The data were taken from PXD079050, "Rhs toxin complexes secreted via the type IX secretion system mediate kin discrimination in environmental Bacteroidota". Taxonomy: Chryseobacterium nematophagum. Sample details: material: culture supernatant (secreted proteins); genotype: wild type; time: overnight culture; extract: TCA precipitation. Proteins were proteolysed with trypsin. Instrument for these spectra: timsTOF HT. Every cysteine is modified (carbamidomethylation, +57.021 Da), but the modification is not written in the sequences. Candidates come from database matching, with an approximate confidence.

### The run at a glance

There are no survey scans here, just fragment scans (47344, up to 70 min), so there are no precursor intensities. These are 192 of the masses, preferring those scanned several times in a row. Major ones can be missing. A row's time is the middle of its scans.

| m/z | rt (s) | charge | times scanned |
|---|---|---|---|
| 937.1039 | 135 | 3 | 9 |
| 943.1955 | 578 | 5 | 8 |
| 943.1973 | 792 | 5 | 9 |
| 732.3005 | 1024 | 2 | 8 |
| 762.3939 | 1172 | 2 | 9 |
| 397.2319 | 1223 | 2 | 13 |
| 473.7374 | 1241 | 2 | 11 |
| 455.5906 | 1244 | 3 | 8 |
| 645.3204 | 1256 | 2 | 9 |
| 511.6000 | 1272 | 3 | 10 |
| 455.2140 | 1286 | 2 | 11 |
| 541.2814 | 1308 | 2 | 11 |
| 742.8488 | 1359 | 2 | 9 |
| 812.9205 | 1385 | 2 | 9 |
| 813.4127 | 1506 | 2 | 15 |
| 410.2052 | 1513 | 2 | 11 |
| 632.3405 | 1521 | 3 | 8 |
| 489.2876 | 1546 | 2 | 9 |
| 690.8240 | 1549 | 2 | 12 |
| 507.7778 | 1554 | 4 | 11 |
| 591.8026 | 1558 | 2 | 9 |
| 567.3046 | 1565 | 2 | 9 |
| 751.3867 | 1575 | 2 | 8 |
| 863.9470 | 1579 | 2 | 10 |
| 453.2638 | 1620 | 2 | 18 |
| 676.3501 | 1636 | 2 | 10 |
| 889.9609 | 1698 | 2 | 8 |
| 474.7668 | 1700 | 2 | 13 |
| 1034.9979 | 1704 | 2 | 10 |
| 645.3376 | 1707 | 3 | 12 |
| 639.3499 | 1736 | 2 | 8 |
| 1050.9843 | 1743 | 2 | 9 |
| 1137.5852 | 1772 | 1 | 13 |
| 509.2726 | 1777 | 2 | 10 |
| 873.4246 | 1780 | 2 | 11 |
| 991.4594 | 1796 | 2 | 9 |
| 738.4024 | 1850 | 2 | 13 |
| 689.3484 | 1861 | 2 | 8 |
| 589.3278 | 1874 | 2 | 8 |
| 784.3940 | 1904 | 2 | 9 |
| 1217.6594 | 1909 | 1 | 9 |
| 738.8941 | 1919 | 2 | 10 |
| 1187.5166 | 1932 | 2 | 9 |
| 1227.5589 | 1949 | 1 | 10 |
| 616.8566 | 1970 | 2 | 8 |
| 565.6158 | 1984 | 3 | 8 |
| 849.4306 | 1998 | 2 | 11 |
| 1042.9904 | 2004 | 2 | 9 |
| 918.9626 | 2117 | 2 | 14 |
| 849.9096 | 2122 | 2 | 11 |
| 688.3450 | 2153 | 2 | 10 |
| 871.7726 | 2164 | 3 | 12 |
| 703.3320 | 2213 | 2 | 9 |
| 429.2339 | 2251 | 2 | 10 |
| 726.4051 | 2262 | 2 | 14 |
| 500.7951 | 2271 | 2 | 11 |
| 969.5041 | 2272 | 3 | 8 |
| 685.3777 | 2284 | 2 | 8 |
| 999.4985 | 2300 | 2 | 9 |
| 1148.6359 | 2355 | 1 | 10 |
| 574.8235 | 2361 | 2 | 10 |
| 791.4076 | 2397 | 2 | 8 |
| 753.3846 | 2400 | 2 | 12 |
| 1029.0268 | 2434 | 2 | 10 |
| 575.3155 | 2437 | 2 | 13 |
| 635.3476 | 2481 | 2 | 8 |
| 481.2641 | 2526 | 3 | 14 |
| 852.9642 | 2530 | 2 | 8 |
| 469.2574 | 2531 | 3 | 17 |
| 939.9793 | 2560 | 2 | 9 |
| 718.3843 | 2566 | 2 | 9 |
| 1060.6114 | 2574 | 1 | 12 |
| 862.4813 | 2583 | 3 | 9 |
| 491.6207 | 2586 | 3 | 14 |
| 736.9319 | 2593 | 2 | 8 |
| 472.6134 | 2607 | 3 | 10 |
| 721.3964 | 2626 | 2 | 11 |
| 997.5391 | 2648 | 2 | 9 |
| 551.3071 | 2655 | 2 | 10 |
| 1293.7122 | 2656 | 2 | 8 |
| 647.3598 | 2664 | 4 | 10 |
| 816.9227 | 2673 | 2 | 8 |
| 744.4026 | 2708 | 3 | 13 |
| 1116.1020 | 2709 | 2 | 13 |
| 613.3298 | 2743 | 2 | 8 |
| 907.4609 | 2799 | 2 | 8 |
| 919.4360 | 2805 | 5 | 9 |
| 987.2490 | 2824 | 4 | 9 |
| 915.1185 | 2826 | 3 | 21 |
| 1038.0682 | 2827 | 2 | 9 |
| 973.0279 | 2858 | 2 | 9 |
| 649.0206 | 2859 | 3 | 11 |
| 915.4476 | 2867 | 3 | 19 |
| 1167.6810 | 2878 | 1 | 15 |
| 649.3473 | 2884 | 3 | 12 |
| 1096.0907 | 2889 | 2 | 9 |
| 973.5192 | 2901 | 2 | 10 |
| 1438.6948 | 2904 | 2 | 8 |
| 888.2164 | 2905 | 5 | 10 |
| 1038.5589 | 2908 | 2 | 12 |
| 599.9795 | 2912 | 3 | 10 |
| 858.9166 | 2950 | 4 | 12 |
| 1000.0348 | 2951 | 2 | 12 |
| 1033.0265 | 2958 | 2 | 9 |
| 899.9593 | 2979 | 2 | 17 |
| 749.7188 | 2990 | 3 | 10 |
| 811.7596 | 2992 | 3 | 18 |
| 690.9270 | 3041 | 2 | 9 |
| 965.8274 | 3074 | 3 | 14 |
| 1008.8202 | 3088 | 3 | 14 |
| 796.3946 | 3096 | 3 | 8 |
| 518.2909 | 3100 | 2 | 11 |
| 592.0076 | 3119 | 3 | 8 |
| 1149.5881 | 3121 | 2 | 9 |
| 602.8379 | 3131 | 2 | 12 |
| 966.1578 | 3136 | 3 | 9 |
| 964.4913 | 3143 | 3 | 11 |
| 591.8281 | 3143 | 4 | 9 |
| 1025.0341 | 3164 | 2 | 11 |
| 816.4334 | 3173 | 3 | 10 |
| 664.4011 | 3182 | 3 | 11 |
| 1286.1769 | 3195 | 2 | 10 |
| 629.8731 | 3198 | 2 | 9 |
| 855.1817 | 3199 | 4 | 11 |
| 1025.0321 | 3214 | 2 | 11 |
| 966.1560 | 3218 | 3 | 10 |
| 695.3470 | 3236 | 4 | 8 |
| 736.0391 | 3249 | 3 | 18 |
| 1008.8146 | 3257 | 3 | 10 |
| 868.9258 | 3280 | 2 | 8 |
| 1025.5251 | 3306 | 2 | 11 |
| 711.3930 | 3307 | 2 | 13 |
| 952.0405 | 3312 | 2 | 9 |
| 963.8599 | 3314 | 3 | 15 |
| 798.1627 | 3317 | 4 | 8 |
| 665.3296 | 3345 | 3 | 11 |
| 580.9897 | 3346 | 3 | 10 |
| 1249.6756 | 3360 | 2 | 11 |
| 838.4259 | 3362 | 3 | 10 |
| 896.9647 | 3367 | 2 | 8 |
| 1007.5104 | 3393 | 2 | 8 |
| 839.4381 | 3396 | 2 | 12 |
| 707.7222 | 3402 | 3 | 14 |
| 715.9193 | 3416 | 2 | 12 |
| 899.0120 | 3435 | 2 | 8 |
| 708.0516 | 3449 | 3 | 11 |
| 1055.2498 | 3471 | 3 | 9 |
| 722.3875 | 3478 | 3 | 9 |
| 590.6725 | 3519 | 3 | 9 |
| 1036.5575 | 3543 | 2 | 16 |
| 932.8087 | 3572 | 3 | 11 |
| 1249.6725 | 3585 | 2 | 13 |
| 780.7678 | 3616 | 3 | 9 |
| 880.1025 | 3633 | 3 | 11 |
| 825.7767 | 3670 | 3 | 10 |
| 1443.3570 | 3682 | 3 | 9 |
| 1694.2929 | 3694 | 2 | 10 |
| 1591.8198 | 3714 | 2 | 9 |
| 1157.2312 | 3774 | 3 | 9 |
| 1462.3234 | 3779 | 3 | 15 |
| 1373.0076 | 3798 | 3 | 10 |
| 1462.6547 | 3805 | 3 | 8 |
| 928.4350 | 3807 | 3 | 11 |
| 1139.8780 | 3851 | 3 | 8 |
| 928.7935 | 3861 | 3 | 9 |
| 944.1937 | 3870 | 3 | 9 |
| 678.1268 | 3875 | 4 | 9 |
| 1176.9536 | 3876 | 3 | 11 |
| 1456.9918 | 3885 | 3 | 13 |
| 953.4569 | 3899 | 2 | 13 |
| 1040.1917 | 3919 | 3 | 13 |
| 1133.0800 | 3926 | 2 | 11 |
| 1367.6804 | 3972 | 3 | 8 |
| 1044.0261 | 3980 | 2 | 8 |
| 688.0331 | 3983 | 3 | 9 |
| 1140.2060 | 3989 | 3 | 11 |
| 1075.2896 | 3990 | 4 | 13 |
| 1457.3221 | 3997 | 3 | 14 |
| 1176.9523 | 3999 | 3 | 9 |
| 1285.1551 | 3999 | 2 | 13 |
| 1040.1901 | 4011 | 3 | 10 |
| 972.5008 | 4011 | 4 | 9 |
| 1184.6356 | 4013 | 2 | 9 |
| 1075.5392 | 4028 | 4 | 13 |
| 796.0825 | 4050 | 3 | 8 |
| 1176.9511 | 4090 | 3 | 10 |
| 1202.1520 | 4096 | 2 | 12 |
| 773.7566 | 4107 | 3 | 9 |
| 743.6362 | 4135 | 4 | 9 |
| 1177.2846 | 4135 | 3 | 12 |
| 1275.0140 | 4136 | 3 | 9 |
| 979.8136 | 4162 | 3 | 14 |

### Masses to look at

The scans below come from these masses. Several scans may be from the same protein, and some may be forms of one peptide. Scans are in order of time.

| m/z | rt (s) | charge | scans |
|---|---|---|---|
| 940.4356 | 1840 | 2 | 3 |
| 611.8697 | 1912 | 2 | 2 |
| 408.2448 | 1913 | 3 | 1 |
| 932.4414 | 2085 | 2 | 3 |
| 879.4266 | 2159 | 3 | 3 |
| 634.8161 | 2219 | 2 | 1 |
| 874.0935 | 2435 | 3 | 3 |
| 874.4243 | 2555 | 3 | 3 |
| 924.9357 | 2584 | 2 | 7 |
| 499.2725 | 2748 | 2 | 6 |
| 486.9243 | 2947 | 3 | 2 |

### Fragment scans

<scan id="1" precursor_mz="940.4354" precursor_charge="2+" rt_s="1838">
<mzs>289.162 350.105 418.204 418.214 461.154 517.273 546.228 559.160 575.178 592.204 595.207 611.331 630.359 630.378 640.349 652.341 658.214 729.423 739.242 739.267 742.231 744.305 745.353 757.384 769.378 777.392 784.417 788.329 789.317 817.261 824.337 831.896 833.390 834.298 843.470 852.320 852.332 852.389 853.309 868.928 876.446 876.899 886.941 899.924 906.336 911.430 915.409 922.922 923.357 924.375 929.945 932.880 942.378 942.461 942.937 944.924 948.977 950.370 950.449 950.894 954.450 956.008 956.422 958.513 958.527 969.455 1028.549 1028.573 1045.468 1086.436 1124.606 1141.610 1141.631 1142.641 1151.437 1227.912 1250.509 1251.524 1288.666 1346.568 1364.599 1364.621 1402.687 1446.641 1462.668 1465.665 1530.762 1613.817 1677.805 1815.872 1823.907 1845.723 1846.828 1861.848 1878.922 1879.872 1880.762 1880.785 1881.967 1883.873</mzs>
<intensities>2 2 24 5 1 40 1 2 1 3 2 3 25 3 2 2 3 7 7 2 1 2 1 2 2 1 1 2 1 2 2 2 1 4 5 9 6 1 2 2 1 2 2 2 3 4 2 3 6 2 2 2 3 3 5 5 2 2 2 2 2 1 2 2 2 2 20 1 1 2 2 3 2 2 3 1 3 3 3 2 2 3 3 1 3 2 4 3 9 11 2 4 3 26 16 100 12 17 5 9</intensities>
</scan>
Assignments:
289.162	y2 +NR
418.204	y3 +E
517.273	y4 +V
630.359	y5 +I
729.423	y6 +V
843.470	y7 +N
1028.549	y9 +AN
1141.631	y10 +I
1288.666	y11 +M[+15.9949]
1530.762	y13 +QN
1677.805	y14 +M[+15.9949]
350.105	b3 +SDM[+15.9949]
592.204	b5 +QN
739.242	b6 +M[+15.9949]
852.320	b7 +I
923.357	b8 +A
1151.437	b10 +NN
1250.509	b11 +V
1462.668	b13 +IV
1124.606	y10-NH3
757.384	y13-NH3++
575.178	b5-NH3
788.329	b7-CH4SO
906.336	b8-NH3
1346.568	b12-NH3
1879.872	prec
1142.641	y10 isotope
Match: SDM[+15.9949]QNM[+15.9949]IANNVIVENR
How sure: 0.99
Other contenders: none close
Source protein: RHS repeat-associated core domain-containing protein (D1632_15395, A0A3M7L9P9)

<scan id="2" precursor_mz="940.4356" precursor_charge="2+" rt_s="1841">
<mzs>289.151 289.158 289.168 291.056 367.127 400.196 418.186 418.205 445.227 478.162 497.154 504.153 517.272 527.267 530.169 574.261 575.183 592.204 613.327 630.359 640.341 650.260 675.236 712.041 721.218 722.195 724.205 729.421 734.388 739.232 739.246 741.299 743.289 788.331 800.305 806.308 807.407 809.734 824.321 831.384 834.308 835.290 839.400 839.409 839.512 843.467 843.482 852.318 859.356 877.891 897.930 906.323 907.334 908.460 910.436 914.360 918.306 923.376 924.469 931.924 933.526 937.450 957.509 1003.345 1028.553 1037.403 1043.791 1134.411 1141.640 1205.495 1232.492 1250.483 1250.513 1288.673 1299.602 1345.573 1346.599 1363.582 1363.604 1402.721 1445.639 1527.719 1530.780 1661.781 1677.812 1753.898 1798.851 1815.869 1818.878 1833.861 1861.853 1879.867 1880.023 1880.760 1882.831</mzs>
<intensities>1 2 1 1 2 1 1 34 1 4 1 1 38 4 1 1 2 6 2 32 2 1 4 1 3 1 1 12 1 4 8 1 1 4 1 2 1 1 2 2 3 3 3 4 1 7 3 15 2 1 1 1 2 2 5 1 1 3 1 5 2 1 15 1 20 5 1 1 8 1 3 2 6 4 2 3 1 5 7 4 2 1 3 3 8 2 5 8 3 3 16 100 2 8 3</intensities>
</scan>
The same precursor as scan 1 and at about the same time. Shared peaks include scan 1's y5, y6, y7, y9, y10, y11, y13 and y14.
Assignments:
289.158	y2 +NR
418.205	y3 +E
517.272	y4 +V
630.359	y5 +I
729.421	y6 +V
843.467	y7 +N
957.509	y8 +N
1028.553	y9 +A
1141.640	y10 +I
1288.673	y11 +M[+15.9949]
1402.721	y12 +N
1530.780	y13 +Q
1677.812	y14 +M[+15.9949]
839.409	y14++
478.162	b4
592.204	b5 +N
739.232	b6 +M[+15.9949]
852.318	b7 +I
923.376	b8 +A
1037.403	b9 +N
1250.513	b11 +NV
1363.604	b12 +I
400.196	y3-H2O
613.327	y5-NH3
807.407	y14-CH4SO++
575.183	b5-NH3
721.218	b6-H2O
788.331	b7-CH4SO
834.308	b7-H2O
835.290	b7-NH3
906.323	b8-NH3
1134.411	b10-NH3
1232.492	b11-H2O
1299.602	b12-CH4SO
1345.573	b12-H2O
1445.639	b13-NH3
1527.719	b14-CH4SO
931.924	prec-NH3++
1879.867	prec
907.334	b8-NH3 isotope
Match: SDM[+15.9949]QNM[+15.9949]IANNVIVENR
How sure: 0.99
Other contenders: none close
Source protein: RHS repeat-associated core domain-containing protein (D1632_15395, A0A3M7L9P9)

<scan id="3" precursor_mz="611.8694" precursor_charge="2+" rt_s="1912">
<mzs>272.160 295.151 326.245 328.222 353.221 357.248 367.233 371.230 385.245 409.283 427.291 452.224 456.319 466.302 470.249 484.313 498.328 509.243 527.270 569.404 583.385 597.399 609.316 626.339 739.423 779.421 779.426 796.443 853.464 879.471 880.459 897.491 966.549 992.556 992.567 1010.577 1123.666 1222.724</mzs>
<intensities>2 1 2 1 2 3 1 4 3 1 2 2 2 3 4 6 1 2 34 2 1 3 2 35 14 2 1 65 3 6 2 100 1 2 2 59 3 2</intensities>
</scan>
Assignments:
470.249	y4
527.270	y5 +G
626.339	y6 +V
739.423	y7 +I
796.443	y8 +G
897.491	y9 +T
1010.577	y10 +I
1123.666	y11 +I
326.245	b3 +VII
427.291	b4 +T
484.313	b5 +G
597.399	b6 +I
295.151	y2-NH3
609.316	y6-NH3
779.421	y8-NH3
880.459	y9-NH3
992.567	y10-H2O
409.283	b4-H2O
466.302	b5-H2O
456.319	a5
569.404	a6
1222.724	prec
272.160	ITG internal
328.222	IIT internal
371.230	TGIV internal
385.245	IITG internal
Match: VIITGIVGGTHR
How sure: 0.99
Other contenders: none close
Source protein: RHS repeat-associated core domain-containing protein (D1632_15395, A0A3M7L9P9)

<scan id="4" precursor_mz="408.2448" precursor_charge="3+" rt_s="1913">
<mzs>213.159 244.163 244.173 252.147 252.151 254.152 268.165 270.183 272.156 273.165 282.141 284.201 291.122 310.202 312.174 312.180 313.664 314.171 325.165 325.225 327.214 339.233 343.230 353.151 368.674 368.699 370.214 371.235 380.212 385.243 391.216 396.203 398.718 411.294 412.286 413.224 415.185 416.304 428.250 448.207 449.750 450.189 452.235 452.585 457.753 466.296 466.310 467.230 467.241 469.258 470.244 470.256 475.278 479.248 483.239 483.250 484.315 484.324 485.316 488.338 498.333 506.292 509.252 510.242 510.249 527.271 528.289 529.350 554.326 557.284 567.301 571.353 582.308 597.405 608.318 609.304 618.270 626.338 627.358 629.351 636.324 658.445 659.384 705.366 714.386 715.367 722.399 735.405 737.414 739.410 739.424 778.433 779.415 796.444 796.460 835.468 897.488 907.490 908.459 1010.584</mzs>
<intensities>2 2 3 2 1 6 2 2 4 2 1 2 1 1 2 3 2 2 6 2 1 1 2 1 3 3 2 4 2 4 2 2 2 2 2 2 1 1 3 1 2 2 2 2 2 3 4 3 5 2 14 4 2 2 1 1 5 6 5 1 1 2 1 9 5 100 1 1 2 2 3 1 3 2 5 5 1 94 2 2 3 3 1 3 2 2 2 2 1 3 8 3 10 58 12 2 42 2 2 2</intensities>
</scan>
Same neutral mass as scan 3, at another charge and at about the same time. The peaks in common include scan 3's b6, y4, y5, y6, y7, y8, y9 and y10.
Assignments:
312.180	y2 +HR
413.224	y3 +T
470.244	y4 +G
527.271	y5 +G
626.338	y6 +V
739.424	y7 +I
370.214	y7++
796.444	y8 +G
398.718	y8++
897.488	y9 +T
1010.584	y10 +I
213.159	b2 +VI
484.315	b5 +ITG
597.405	b6 +I
396.203	y3-NH3
452.235	y4-H2O
509.252	y5-H2O
510.242	y5-NH3
608.318	y6-H2O
609.304	y6-NH3
722.399	y7-NH3
778.433	y8-H2O
779.415	y8-NH3
466.296	b5-H2O
270.183	GIV internal
385.243	IITG internal
Match: VIITGIVGGTHR
How sure: 0.99
Other contenders: none close
Source protein: RHS repeat-associated core domain-containing protein (D1632_15395, A0A3M7L9P9)

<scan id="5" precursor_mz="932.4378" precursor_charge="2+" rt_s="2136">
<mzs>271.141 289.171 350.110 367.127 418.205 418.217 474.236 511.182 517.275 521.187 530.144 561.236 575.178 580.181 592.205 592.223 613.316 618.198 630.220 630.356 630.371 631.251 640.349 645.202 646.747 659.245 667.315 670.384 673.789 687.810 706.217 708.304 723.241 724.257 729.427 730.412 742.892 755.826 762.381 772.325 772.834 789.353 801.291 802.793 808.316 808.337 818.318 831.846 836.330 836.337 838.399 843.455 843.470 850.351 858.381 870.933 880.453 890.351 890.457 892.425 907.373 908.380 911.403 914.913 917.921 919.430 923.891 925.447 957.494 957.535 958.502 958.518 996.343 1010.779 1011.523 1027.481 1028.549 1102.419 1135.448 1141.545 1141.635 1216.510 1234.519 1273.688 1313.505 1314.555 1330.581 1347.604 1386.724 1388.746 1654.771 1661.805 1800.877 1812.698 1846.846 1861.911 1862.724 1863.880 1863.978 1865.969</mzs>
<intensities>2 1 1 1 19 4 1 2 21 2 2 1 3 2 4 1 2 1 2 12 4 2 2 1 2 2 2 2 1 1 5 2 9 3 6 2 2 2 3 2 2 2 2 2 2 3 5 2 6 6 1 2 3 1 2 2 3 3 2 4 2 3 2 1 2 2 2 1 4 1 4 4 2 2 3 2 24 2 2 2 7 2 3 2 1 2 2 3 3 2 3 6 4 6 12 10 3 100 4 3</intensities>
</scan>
Compared with scan 1, this peptide measures about 16.00 Da lighter. The peaks in common include that scan's b5, y3, y4, y5, y6, y7, y9 and y10. Moved by the same mass: scan 1's b6 to 723.241, b7 to 836.330, b8 to 907.373, b10 to 1135.448, b11 to 1234.519.
Assignments:
418.205	y3 +ENR
517.275	y4 +V
630.356	y5 +I
729.427	y6 +V
843.470	y7 +N
1028.549	y9 +AN
1141.635	y10 +I
1386.724	y12 +NM
1661.805	y14 +M[+15.9949]Q
592.205	b5
723.241	b6 +M
836.330	b7 +I
907.373	b8 +A
1135.448	b10 +NN
1234.519	b11 +V
1347.604	b12 +I
1011.523	y9-NH3
575.178	b5-NH3
659.245	b6-CH4SO
706.217	b6-NH3
772.325	b7-CH4SO
818.318	b7-H2O
890.351	b8-NH3
1216.510	b11-H2O
1330.581	b12-NH3
808.337	a7
1863.880	prec
521.187	M[+15.9949]QNM internal
908.380	b8 isotope
Match: SDM[+15.9949]QNMIANNVIVENR
How sure: 0.99
Other contenders: none close
Source protein: RHS repeat-associated core domain-containing protein (D1632_15395, A0A3M7L9P9)

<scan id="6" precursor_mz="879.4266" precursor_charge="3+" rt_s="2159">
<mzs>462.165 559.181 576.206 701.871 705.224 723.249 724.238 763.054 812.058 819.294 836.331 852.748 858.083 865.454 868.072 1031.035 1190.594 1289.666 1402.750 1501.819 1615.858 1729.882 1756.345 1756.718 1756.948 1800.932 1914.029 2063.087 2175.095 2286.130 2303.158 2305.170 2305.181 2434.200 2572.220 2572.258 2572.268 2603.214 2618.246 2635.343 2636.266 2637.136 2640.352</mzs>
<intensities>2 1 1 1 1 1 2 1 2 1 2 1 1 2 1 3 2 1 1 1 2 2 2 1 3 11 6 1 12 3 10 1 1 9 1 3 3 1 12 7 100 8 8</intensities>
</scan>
Relative to scan 5, the neutral mass is about 772.40 Da heavier. The peaks in common include scan 5's b6 and b7. Shifted by that mass: scan 5's y3 to 1190.594 (y10 here), y4 to 1289.666 (y11 here), y5 to 1402.750 (y12 here), y6 to 1501.819 (y13 here), y7 to 1615.858 (y14 here).
Assignments:
1190.594	y10
1289.666	y11 +V
1402.750	y12 +I
701.871	y12++
1501.819	y13 +V
1615.858	y14 +N
1729.882	y15 +N
865.454	y15++
1800.932	y16 +A
1914.029	y17 +I
1031.035	y18++ +M[+15.9949]
2175.095	y19 +N
2303.158	y20 +Q
2434.200	y21 +M
462.165	b4
576.206	b5 +N
723.249	b6 +M[+15.9949]
836.331	b7 +I
2286.130	y20-NH3
559.181	b5-NH3
705.224	b6-H2O
819.294	b7-NH3
2636.266	prec
Match: SDMQNM[+15.9949]IANNVIVENRNPQGFTK
How sure: 0.99
Other contenders: none close
Source protein: RHS repeat-associated core domain-containing protein (D1632_15395, A0A3M7L9P9)

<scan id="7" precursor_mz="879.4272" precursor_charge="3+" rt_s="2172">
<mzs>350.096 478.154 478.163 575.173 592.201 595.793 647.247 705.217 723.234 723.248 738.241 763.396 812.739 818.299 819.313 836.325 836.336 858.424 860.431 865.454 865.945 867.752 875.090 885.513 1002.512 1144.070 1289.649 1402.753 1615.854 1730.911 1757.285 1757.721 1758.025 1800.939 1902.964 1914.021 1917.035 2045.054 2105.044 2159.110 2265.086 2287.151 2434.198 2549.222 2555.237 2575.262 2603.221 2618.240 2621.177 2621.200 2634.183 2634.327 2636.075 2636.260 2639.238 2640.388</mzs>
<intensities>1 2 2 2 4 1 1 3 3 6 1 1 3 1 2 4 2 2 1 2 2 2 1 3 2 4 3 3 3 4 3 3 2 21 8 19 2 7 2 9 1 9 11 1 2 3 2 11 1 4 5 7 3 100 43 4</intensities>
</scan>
The same precursor as scan 6 and at about the same time. A modification may sit on another residue here, which would move the fragments between the two sites. Recurring here: that scan's b7, y11, y12, y14, y15++, y16, y17 and y21.
Assignments:
595.793	y10++
1289.649	y11 +V
1402.753	y12 +I
1615.854	y14 +NV
865.454	y15++ +N
1800.939	y16 +A
1914.021	y17 +I
2045.054	y18 +M
2159.110	y19 +N
2287.151	y20 +Q
1144.070	y20++
2434.198	y21 +M[+15.9949]
2549.222	y22 +D
350.096	b3 +SDM[+15.9949]
478.163	b4 +Q
592.201	b5 +N
723.248	b6 +M
836.325	b7 +I
575.173	b5-NH3
819.313	b7-NH3
2636.260	prec
Match: SDM[+15.9949]QNMIANNVIVENRNPQGFTK
How sure: 0.99
Other contenders: none close
Source protein: RHS repeat-associated core domain-containing protein (D1632_15395, A0A3M7L9P9)

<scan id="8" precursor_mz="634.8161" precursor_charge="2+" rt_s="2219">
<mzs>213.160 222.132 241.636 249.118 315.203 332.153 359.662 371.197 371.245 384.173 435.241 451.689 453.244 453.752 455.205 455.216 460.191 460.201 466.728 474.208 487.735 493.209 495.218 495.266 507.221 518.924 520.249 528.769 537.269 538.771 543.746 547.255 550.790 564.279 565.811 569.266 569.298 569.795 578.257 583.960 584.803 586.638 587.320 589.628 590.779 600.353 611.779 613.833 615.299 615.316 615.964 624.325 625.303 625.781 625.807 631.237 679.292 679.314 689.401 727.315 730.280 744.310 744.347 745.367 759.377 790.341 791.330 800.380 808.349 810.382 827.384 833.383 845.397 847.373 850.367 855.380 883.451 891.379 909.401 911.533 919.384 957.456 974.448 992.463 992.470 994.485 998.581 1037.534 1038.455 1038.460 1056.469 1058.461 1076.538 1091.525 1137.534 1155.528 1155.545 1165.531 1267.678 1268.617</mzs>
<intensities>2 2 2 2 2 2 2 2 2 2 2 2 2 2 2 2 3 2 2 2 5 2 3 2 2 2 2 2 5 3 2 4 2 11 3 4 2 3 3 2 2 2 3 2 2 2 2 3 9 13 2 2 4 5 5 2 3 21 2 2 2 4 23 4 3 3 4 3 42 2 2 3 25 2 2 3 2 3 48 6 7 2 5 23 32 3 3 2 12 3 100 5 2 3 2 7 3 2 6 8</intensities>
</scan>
Assignments:
435.241	y3 +LM[+15.9949]R
564.279	y4 +E
679.314	y5 +D
808.349	y6 +Q[+0.9840]
909.401	y7 +T
455.205	y7++
1056.469	y8 +F
1155.528	y9 +V
213.160	b2 +LV
547.255	y4-NH3
790.341	y6-H2O
791.330	y6-NH3
845.397	y7-CH4SO
891.379	y7-H2O
992.470	y8-CH4SO
1038.455	y8-H2O
1137.534	y9-H2O
569.266	y9-H2O++
625.807	prec-H2O++
1268.617	prec
Match: LVFTQ[+0.9840]DELM[+15.9949]R
How sure: 0.99
Other contenders: none close
Source protein: RHS repeat-associated core domain-containing protein (D1632_15395, A0A3M7L9P9)

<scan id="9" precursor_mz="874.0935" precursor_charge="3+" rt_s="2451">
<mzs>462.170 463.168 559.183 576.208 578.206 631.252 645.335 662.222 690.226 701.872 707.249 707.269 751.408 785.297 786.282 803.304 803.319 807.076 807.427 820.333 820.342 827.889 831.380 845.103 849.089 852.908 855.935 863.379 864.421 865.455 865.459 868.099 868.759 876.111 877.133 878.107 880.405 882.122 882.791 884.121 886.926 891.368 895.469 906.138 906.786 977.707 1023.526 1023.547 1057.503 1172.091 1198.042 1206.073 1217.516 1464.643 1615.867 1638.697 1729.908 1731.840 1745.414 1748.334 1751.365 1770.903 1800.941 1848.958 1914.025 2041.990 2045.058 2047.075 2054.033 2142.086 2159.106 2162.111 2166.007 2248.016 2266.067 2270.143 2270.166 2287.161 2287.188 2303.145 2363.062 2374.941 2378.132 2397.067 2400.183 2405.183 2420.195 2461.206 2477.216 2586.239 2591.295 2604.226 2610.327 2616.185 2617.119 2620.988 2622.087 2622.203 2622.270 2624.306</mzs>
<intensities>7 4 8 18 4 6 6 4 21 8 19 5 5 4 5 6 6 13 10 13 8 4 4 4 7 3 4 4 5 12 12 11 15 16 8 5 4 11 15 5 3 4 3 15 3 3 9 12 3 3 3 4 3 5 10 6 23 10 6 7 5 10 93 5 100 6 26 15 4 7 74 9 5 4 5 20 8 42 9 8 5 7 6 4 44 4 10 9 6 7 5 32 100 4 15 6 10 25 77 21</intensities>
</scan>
Compared with scan 6, the neutral mass is about 16.00 Da lighter. Recurring here: that scan's b4, b5, y12++, y14, y15, y15++, y16 and y17. Moved by the same mass: scan 6's b6 to 707.249, b7 to 820.333, y19 to 2159.106, y20 to 2287.161.
Assignments:
645.335	y11++
701.872	y12++ +I
751.408	y13++ +V
1615.867	y14 +N
1729.908	y15 +N
865.455	y15++
1800.941	y16 +A
1914.025	y17 +I
2045.058	y18 +M
2159.106	y19 +N
2287.161	y20 +Q
462.170	b4
576.208	b5 +N
707.249	b6 +M
820.333	b7 +I
891.368	b8 +A
2142.086	y19-NH3
2270.143	y20-NH3
2400.183	y21-H2O
559.183	b5-NH3
690.226	b6-NH3
803.304	b7-NH3
863.379	a8
868.099	prec-H2O+++
Match: SDMQNMIANNVIVENRNPQGFTK
How sure: 0.90
Other contenders: none close
Source protein: RHS repeat-associated core domain-containing protein (D1632_15395, A0A3M7L9P9)

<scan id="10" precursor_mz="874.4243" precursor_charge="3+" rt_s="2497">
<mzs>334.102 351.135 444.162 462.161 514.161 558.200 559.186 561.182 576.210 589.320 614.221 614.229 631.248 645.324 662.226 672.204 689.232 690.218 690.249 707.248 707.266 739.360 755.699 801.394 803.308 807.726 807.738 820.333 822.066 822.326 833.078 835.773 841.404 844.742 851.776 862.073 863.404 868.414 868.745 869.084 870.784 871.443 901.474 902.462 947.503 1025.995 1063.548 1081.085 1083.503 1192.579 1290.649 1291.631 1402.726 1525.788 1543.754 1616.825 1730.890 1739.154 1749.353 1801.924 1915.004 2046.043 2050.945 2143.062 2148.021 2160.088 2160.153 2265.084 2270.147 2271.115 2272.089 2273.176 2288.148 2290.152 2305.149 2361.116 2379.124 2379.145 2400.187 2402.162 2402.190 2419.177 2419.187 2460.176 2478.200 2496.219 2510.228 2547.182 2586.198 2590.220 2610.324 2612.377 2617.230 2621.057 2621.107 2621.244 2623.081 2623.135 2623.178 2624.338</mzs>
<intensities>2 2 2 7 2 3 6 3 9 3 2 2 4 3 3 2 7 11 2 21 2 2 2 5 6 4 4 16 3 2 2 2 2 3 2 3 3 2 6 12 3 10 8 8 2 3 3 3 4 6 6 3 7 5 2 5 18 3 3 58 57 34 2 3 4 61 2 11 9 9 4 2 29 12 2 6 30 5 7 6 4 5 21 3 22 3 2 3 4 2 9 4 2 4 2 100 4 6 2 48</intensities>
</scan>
Assignments:
947.503	y8
1290.649	y11 +VEN[+0.9840]
1616.825	y14 +NVI
1730.890	y15 +N
1801.924	y16 +A
901.474	y16++
1915.004	y17 +I
2046.043	y18 +M
2160.088	y19 +N
2288.148	y20 +Q
2419.187	y21 +M
334.102	b3 +SDM
462.161	b4 +Q
576.210	b5 +N
707.248	b6 +M
820.333	b7 +I
2143.062	y19-NH3
2270.147	y20-H2O
2271.115	y20-NH3
2402.162	y21-NH3
444.162	b4-H2O
558.200	b5-H2O
559.186	b5-NH3
689.232	b6-H2O
690.218	b6-NH3
803.308	b7-NH3
868.414	prec-H2O+++
868.745	prec-NH3+++
2621.244	prec
869.084	prec-NH3+++ isotope
Match: SDMQNMIANNVIVEN[+0.9840]RNPQGFTK
How sure: 0.40
Other contenders: SDMQNMIANN[+0.9840]VIVENRNPQGFTK, 0.35; SDMQNMIAN[+0.9840]NVIVENRNPQGFTK, 0.10; something unlisted, 0.15
Source protein: RHS repeat-associated core domain-containing protein (D1632_15395, A0A3M7L9P9), if the peptide is right

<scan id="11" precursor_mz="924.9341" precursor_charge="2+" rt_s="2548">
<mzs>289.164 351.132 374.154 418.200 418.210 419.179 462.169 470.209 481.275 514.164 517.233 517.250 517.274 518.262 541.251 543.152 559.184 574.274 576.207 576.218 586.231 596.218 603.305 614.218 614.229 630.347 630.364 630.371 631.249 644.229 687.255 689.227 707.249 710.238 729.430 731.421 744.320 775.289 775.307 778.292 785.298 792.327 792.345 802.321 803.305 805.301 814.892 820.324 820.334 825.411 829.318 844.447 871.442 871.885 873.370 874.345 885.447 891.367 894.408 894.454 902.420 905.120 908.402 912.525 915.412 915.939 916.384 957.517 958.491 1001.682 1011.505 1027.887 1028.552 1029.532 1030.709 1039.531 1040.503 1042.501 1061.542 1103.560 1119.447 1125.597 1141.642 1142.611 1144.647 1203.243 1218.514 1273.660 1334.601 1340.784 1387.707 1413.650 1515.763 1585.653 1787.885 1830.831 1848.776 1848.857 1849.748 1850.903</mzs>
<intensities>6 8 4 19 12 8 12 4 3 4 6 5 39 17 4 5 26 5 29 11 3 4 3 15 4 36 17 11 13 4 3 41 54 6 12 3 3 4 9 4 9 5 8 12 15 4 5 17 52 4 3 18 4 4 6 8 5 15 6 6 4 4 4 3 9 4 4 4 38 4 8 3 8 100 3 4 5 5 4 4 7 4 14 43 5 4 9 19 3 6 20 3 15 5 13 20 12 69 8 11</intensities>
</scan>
Against scan 5, the neutral mass is about 15.01 Da lighter. Shared peaks include scan 5's y3, y4, y5 and y6.
Assignments:
289.164	y2 +NR
418.200	y3 +E
517.274	y4 +V
630.364	y5 +I
729.430	y6 +V
844.447	y7 +N[+0.9840]
958.491	y8 +N
1029.532	y9 +A
1142.611	y10 +I
1273.660	y11 +M
1387.707	y12 +N
1515.763	y13 +Q
462.169	b4
576.207	b5 +N
707.249	b6 +M
820.334	b7 +I
891.367	b8 +A
1011.505	y9-H2O
1125.597	y10-NH3
814.892	y14-H2O++
559.184	b5-NH3
689.227	b6-H2O
802.321	b7-H2O
803.305	b7-NH3
873.370	b8-H2O
874.345	b8-NH3
1413.650	b13-H2O
915.939	prec-H2O++
1848.857	prec
Match: SDMQNMIANN[+0.9840]VIVENR
How sure: 0.98
Other contenders: none close
Source protein: RHS repeat-associated core domain-containing protein (D1632_15395, A0A3M7L9P9)

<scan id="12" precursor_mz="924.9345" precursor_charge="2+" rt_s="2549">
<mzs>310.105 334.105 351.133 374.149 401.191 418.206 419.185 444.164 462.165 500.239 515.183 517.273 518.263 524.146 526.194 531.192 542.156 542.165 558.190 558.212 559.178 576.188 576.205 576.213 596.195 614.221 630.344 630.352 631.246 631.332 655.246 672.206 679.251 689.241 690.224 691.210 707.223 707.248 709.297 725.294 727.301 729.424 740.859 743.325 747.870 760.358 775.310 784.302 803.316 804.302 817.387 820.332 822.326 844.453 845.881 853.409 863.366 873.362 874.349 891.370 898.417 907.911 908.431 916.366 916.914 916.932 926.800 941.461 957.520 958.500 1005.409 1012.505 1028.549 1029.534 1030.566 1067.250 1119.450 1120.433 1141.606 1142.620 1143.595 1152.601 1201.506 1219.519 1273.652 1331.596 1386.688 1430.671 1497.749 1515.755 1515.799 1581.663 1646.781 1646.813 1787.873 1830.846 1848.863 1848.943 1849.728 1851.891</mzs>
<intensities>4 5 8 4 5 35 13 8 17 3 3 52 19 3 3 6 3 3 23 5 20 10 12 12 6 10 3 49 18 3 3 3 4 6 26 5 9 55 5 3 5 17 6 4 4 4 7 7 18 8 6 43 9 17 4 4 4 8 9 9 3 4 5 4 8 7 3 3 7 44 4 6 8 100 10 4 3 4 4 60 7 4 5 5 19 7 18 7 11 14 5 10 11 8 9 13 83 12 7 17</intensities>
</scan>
Same precursor as scan 11 and at about the same time. The peaks in common include scan 11's y5, y6, y7, y8, y9, y10, y11 and y13.
Assignments:
418.206	y3 +ENR
517.273	y4 +V
630.352	y5 +I
729.424	y6 +V
844.453	y7 +N[+0.9840]
958.500	y8 +N
1029.534	y9 +A
1142.620	y10 +I
1273.652	y11 +M
1515.755	y13 +QN
1646.813	y14 +M
334.105	b3 +SDM
462.165	b4 +Q
576.205	b5 +N
707.248	b6 +M
820.332	b7 +I
891.370	b8 +A
1005.409	b9 +N
1120.433	b10 +N[+0.9840]
1219.519	b11 +V
500.239	y4-NH3
941.461	y8-NH3
1012.505	y9-NH3
1497.749	y13-H2O
558.190	b5-H2O
559.178	b5-NH3
689.241	b6-H2O
690.224	b6-NH3
803.316	b7-NH3
873.362	b8-H2O
874.349	b8-NH3
1201.506	b11-H2O
679.251	a6
1848.863	prec
374.149	MQN internal
Match: SDMQNMIANN[+0.9840]VIVENR
How sure: 0.99
Other contenders: none close
Source protein: RHS repeat-associated core domain-containing protein (D1632_15395, A0A3M7L9P9)

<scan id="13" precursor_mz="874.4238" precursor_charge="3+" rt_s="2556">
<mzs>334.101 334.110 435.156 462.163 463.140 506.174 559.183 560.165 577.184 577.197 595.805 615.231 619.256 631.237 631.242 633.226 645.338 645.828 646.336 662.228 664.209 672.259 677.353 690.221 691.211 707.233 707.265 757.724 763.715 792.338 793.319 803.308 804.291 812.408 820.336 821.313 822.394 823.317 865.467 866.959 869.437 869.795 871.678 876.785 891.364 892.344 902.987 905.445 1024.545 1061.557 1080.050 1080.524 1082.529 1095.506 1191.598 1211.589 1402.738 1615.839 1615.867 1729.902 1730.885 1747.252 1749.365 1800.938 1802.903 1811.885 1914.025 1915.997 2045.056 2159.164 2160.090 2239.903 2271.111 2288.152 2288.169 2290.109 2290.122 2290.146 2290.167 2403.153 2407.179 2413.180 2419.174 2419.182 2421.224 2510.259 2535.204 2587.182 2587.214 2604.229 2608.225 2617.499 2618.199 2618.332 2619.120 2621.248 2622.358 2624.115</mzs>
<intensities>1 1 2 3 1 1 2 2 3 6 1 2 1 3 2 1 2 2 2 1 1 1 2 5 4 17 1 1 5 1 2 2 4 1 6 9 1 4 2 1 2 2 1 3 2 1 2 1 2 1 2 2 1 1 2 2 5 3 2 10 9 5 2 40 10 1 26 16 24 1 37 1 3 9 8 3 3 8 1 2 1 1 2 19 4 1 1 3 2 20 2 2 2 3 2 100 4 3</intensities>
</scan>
Relative to scan 9, this peptide measures about 0.99 Da heavier. The peaks in common include that scan's b4, y11++, y14, y15, y15++, y16, y17 and y18. Shifted by that mass: that scan's b5 to 577.197, b7 to 821.313, b8 to 892.344, y19 to 2160.090, y20 to 2288.152.
Assignments:
677.353	y6
1061.557	y9 +NRN
595.805	y10++ +E
645.338	y11++ +V
1402.738	y12 +I
1615.867	y14 +NV
1729.902	y15 +N
865.467	y15++
1800.938	y16 +A
1914.025	y17 +I
2045.056	y18 +M
2160.090	y19 +N[+0.9840]
2288.152	y20 +Q
2419.182	y21 +M
334.110	b3 +SDM
462.163	b4 +Q
577.197	b5 +N[+0.9840]
821.313	b7 +MI
892.344	b8 +A
2271.111	y20-NH3
559.183	b5-H2O
560.165	b5-NH3
690.221	b6-H2O
691.211	b6-NH3
803.308	b7-H2O
804.291	b7-NH3
793.319	a7
2621.248	prec
506.174	MQN[+0.9840]M internal
Match: SDMQN[+0.9840]MIANNVIVENRNPQGFTK
How sure: 0.75
Other contenders: SDMQ[+0.9840]NMIANNVIVENRNPQGFTK, 0.25
Source protein: RHS repeat-associated core domain-containing protein (D1632_15395, A0A3M7L9P9)

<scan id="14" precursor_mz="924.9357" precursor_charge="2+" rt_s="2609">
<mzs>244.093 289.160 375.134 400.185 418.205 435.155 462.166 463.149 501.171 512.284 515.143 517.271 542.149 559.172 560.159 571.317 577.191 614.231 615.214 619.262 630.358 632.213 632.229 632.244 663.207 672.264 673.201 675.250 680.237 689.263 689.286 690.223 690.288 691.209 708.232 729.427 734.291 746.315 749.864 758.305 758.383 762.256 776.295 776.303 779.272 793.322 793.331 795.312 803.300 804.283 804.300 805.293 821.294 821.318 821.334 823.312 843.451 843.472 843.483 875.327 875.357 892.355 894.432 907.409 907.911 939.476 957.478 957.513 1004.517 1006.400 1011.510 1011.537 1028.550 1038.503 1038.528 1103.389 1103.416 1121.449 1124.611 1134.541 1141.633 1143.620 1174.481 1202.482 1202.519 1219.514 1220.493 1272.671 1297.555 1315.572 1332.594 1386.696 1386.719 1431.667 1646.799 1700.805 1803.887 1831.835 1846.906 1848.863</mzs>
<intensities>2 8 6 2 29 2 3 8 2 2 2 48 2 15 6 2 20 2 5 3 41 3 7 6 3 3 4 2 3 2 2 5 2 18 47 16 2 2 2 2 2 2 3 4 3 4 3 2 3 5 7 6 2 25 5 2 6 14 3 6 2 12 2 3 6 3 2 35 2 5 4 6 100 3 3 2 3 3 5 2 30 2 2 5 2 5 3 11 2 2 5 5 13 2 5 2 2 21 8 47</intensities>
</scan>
The same precursor as scan 12. A modification may sit on another residue here, which would move the fragments between the two sites. Shared peaks include scan 12's b11, y3, y4, y5, y6 and y14.
Assignments:
289.160	y2 +NR
418.205	y3 +E
517.271	y4 +V
630.358	y5 +I
729.427	y6 +V
843.472	y7 +N
957.513	y8 +N
1028.550	y9 +A
1141.633	y10 +I
571.317	y10++
1272.671	y11 +M
1386.719	y12 +N
758.383	y13++ +Q[+0.9840]
1646.799	y14 +M
463.149	b4
577.191	b5 +N
708.232	b6 +M
821.318	b7 +I
892.355	b8 +A
1006.400	b9 +N
1219.514	b11 +NV
1332.594	b12 +I
1431.667	b13 +V
1124.611	y10-NH3
749.864	y13-NH3++
690.223	b6-H2O
691.209	b6-NH3
803.300	b7-H2O
875.327	b8-NH3
1103.416	b10-NH3
1202.482	b11-NH3
1315.572	b12-NH3
435.155	a4
680.237	a6
793.322	a7
1848.863	prec
244.093	Q[+0.9840]N internal
375.134	MQ[+0.9840]N internal
Match: SDMQ[+0.9840]NMIANNVIVENR
How sure: 0.99
Other contenders: none close
Source protein: RHS repeat-associated core domain-containing protein (D1632_15395, A0A3M7L9P9)

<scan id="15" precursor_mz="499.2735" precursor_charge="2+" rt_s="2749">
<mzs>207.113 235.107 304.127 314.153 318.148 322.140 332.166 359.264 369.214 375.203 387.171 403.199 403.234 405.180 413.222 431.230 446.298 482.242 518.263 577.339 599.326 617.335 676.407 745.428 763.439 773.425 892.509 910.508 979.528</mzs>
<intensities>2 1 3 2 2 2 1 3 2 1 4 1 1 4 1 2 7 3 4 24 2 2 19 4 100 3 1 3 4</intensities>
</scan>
Assignments:
359.264	y3 +LVK
446.298	y4 +S
577.339	y5 +M
676.407	y6 +V
763.439	y7 +S
910.508	y8 +F
235.107	b2 +SF
322.140	b3 +S
745.428	y7-H2O
304.127	b3-H2O
403.199	b4-H2O
207.113	a2
314.153	MSL-H2O internal
318.148	SVM internal
332.166	MSL internal
405.180	SVMS internal
431.230	VMSL internal
Match: SFSVMSLVK
How sure: 0.99
Other contenders: none close
Source protein: RHS repeat-associated core domain-containing protein (D1632_15395, A0A3M7L9P9)

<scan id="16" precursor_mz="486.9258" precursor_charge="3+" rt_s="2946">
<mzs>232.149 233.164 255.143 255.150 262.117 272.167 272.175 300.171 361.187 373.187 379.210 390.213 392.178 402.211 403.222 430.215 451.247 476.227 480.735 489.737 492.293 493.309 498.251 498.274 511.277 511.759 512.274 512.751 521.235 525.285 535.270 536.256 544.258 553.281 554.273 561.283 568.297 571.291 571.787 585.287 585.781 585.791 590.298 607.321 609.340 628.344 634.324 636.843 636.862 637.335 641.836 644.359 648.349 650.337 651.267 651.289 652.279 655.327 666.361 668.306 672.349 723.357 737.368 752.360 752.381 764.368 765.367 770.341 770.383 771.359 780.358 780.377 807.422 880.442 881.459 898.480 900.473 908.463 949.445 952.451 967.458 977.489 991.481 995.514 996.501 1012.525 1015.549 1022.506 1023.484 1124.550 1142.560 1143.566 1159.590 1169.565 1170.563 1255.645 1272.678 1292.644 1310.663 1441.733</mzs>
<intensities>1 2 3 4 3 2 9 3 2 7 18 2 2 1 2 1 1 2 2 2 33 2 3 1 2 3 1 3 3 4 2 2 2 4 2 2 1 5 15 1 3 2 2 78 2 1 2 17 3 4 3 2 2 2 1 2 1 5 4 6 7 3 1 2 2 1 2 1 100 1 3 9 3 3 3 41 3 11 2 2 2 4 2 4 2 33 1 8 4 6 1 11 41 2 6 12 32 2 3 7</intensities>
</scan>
Assignments:
379.210	y3 +FGR
492.293	y4 +L
607.321	y5 +D
770.383	y6 +Y
898.480	y7 +K
1012.525	y8 +N
1159.590	y9 +F
1272.678	y10 +L
636.843	y10++
300.171	b2 +WL
561.283	b4 +FN
590.298	y5-NH3
752.381	y6-H2O
881.459	y7-NH3
498.251	y8-NH3++
1142.560	y9-NH3
571.291	y9-H2O++
571.787	y9-NH3++
1255.645	y10-NH3
544.258	b4-NH3
672.349	b5-NH3
272.175	a2
262.117	FN internal
390.213	FNK internal
521.235	NKYD internal
553.281	FNKY internal
Match: WLFNKYDLFGR
How sure: 0.99
Other contenders: none close
Source protein: RHS repeat-associated core domain-containing protein (D1632_15395, A0A3M7L9P9)

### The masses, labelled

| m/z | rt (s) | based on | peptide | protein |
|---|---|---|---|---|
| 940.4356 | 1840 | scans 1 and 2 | SDM[+15.9949]QNM[+15.9949]IANNVIVENR | RHS repeat-associated core domain-containing protein (A0A3M7L9P9) |
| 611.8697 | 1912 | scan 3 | VIITGIVGGTHR | RHS repeat-associated core domain-containing protein (A0A3M7L9P9) |
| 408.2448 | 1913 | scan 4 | VIITGIVGGTHR | RHS repeat-associated core domain-containing protein (A0A3M7L9P9) |
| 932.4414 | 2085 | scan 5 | SDM[+15.9949]QNMIANNVIVENR | RHS repeat-associated core domain-containing protein (A0A3M7L9P9) |
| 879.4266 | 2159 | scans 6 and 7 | SDM[+15.9949]QNMIANNVIVENRNPQGFTK | RHS repeat-associated core domain-containing protein (A0A3M7L9P9) |
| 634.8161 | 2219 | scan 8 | LVFTQ[+0.9840]DELM[+15.9949]R | RHS repeat-associated core domain-containing protein (A0A3M7L9P9) |
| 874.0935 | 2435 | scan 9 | SDMQNMIANNVIVENRNPQGFTK | RHS repeat-associated core domain-containing protein (A0A3M7L9P9) |
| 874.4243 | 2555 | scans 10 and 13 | SDMQN[+0.9840]MIANNVIVENRNPQGFTK (site uncertain) | RHS repeat-associated core domain-containing protein (A0A3M7L9P9) |
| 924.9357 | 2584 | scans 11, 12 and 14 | SDMQNMIANN[+0.9840]VIVENR | RHS repeat-associated core domain-containing protein (A0A3M7L9P9) |
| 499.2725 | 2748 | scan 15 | SFSVMSLVK | RHS repeat-associated core domain-containing protein (A0A3M7L9P9) |
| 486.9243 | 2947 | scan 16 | WLFNKYDLFGR | RHS repeat-associated core domain-containing protein (A0A3M7L9P9) |

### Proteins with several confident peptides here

- Scans 1, 2, 3, 4, 5, 6, 7, 8, 9, 11, 12, 13, 14, 15 and 16: 6 peptides of RHS repeat-associated core domain-containing protein (D1632_15395, A0A3M7L9P9). These scans cover residues 294-303, 308-353 and 413-421 of its 1097 residues. Scan 10 may belong here too.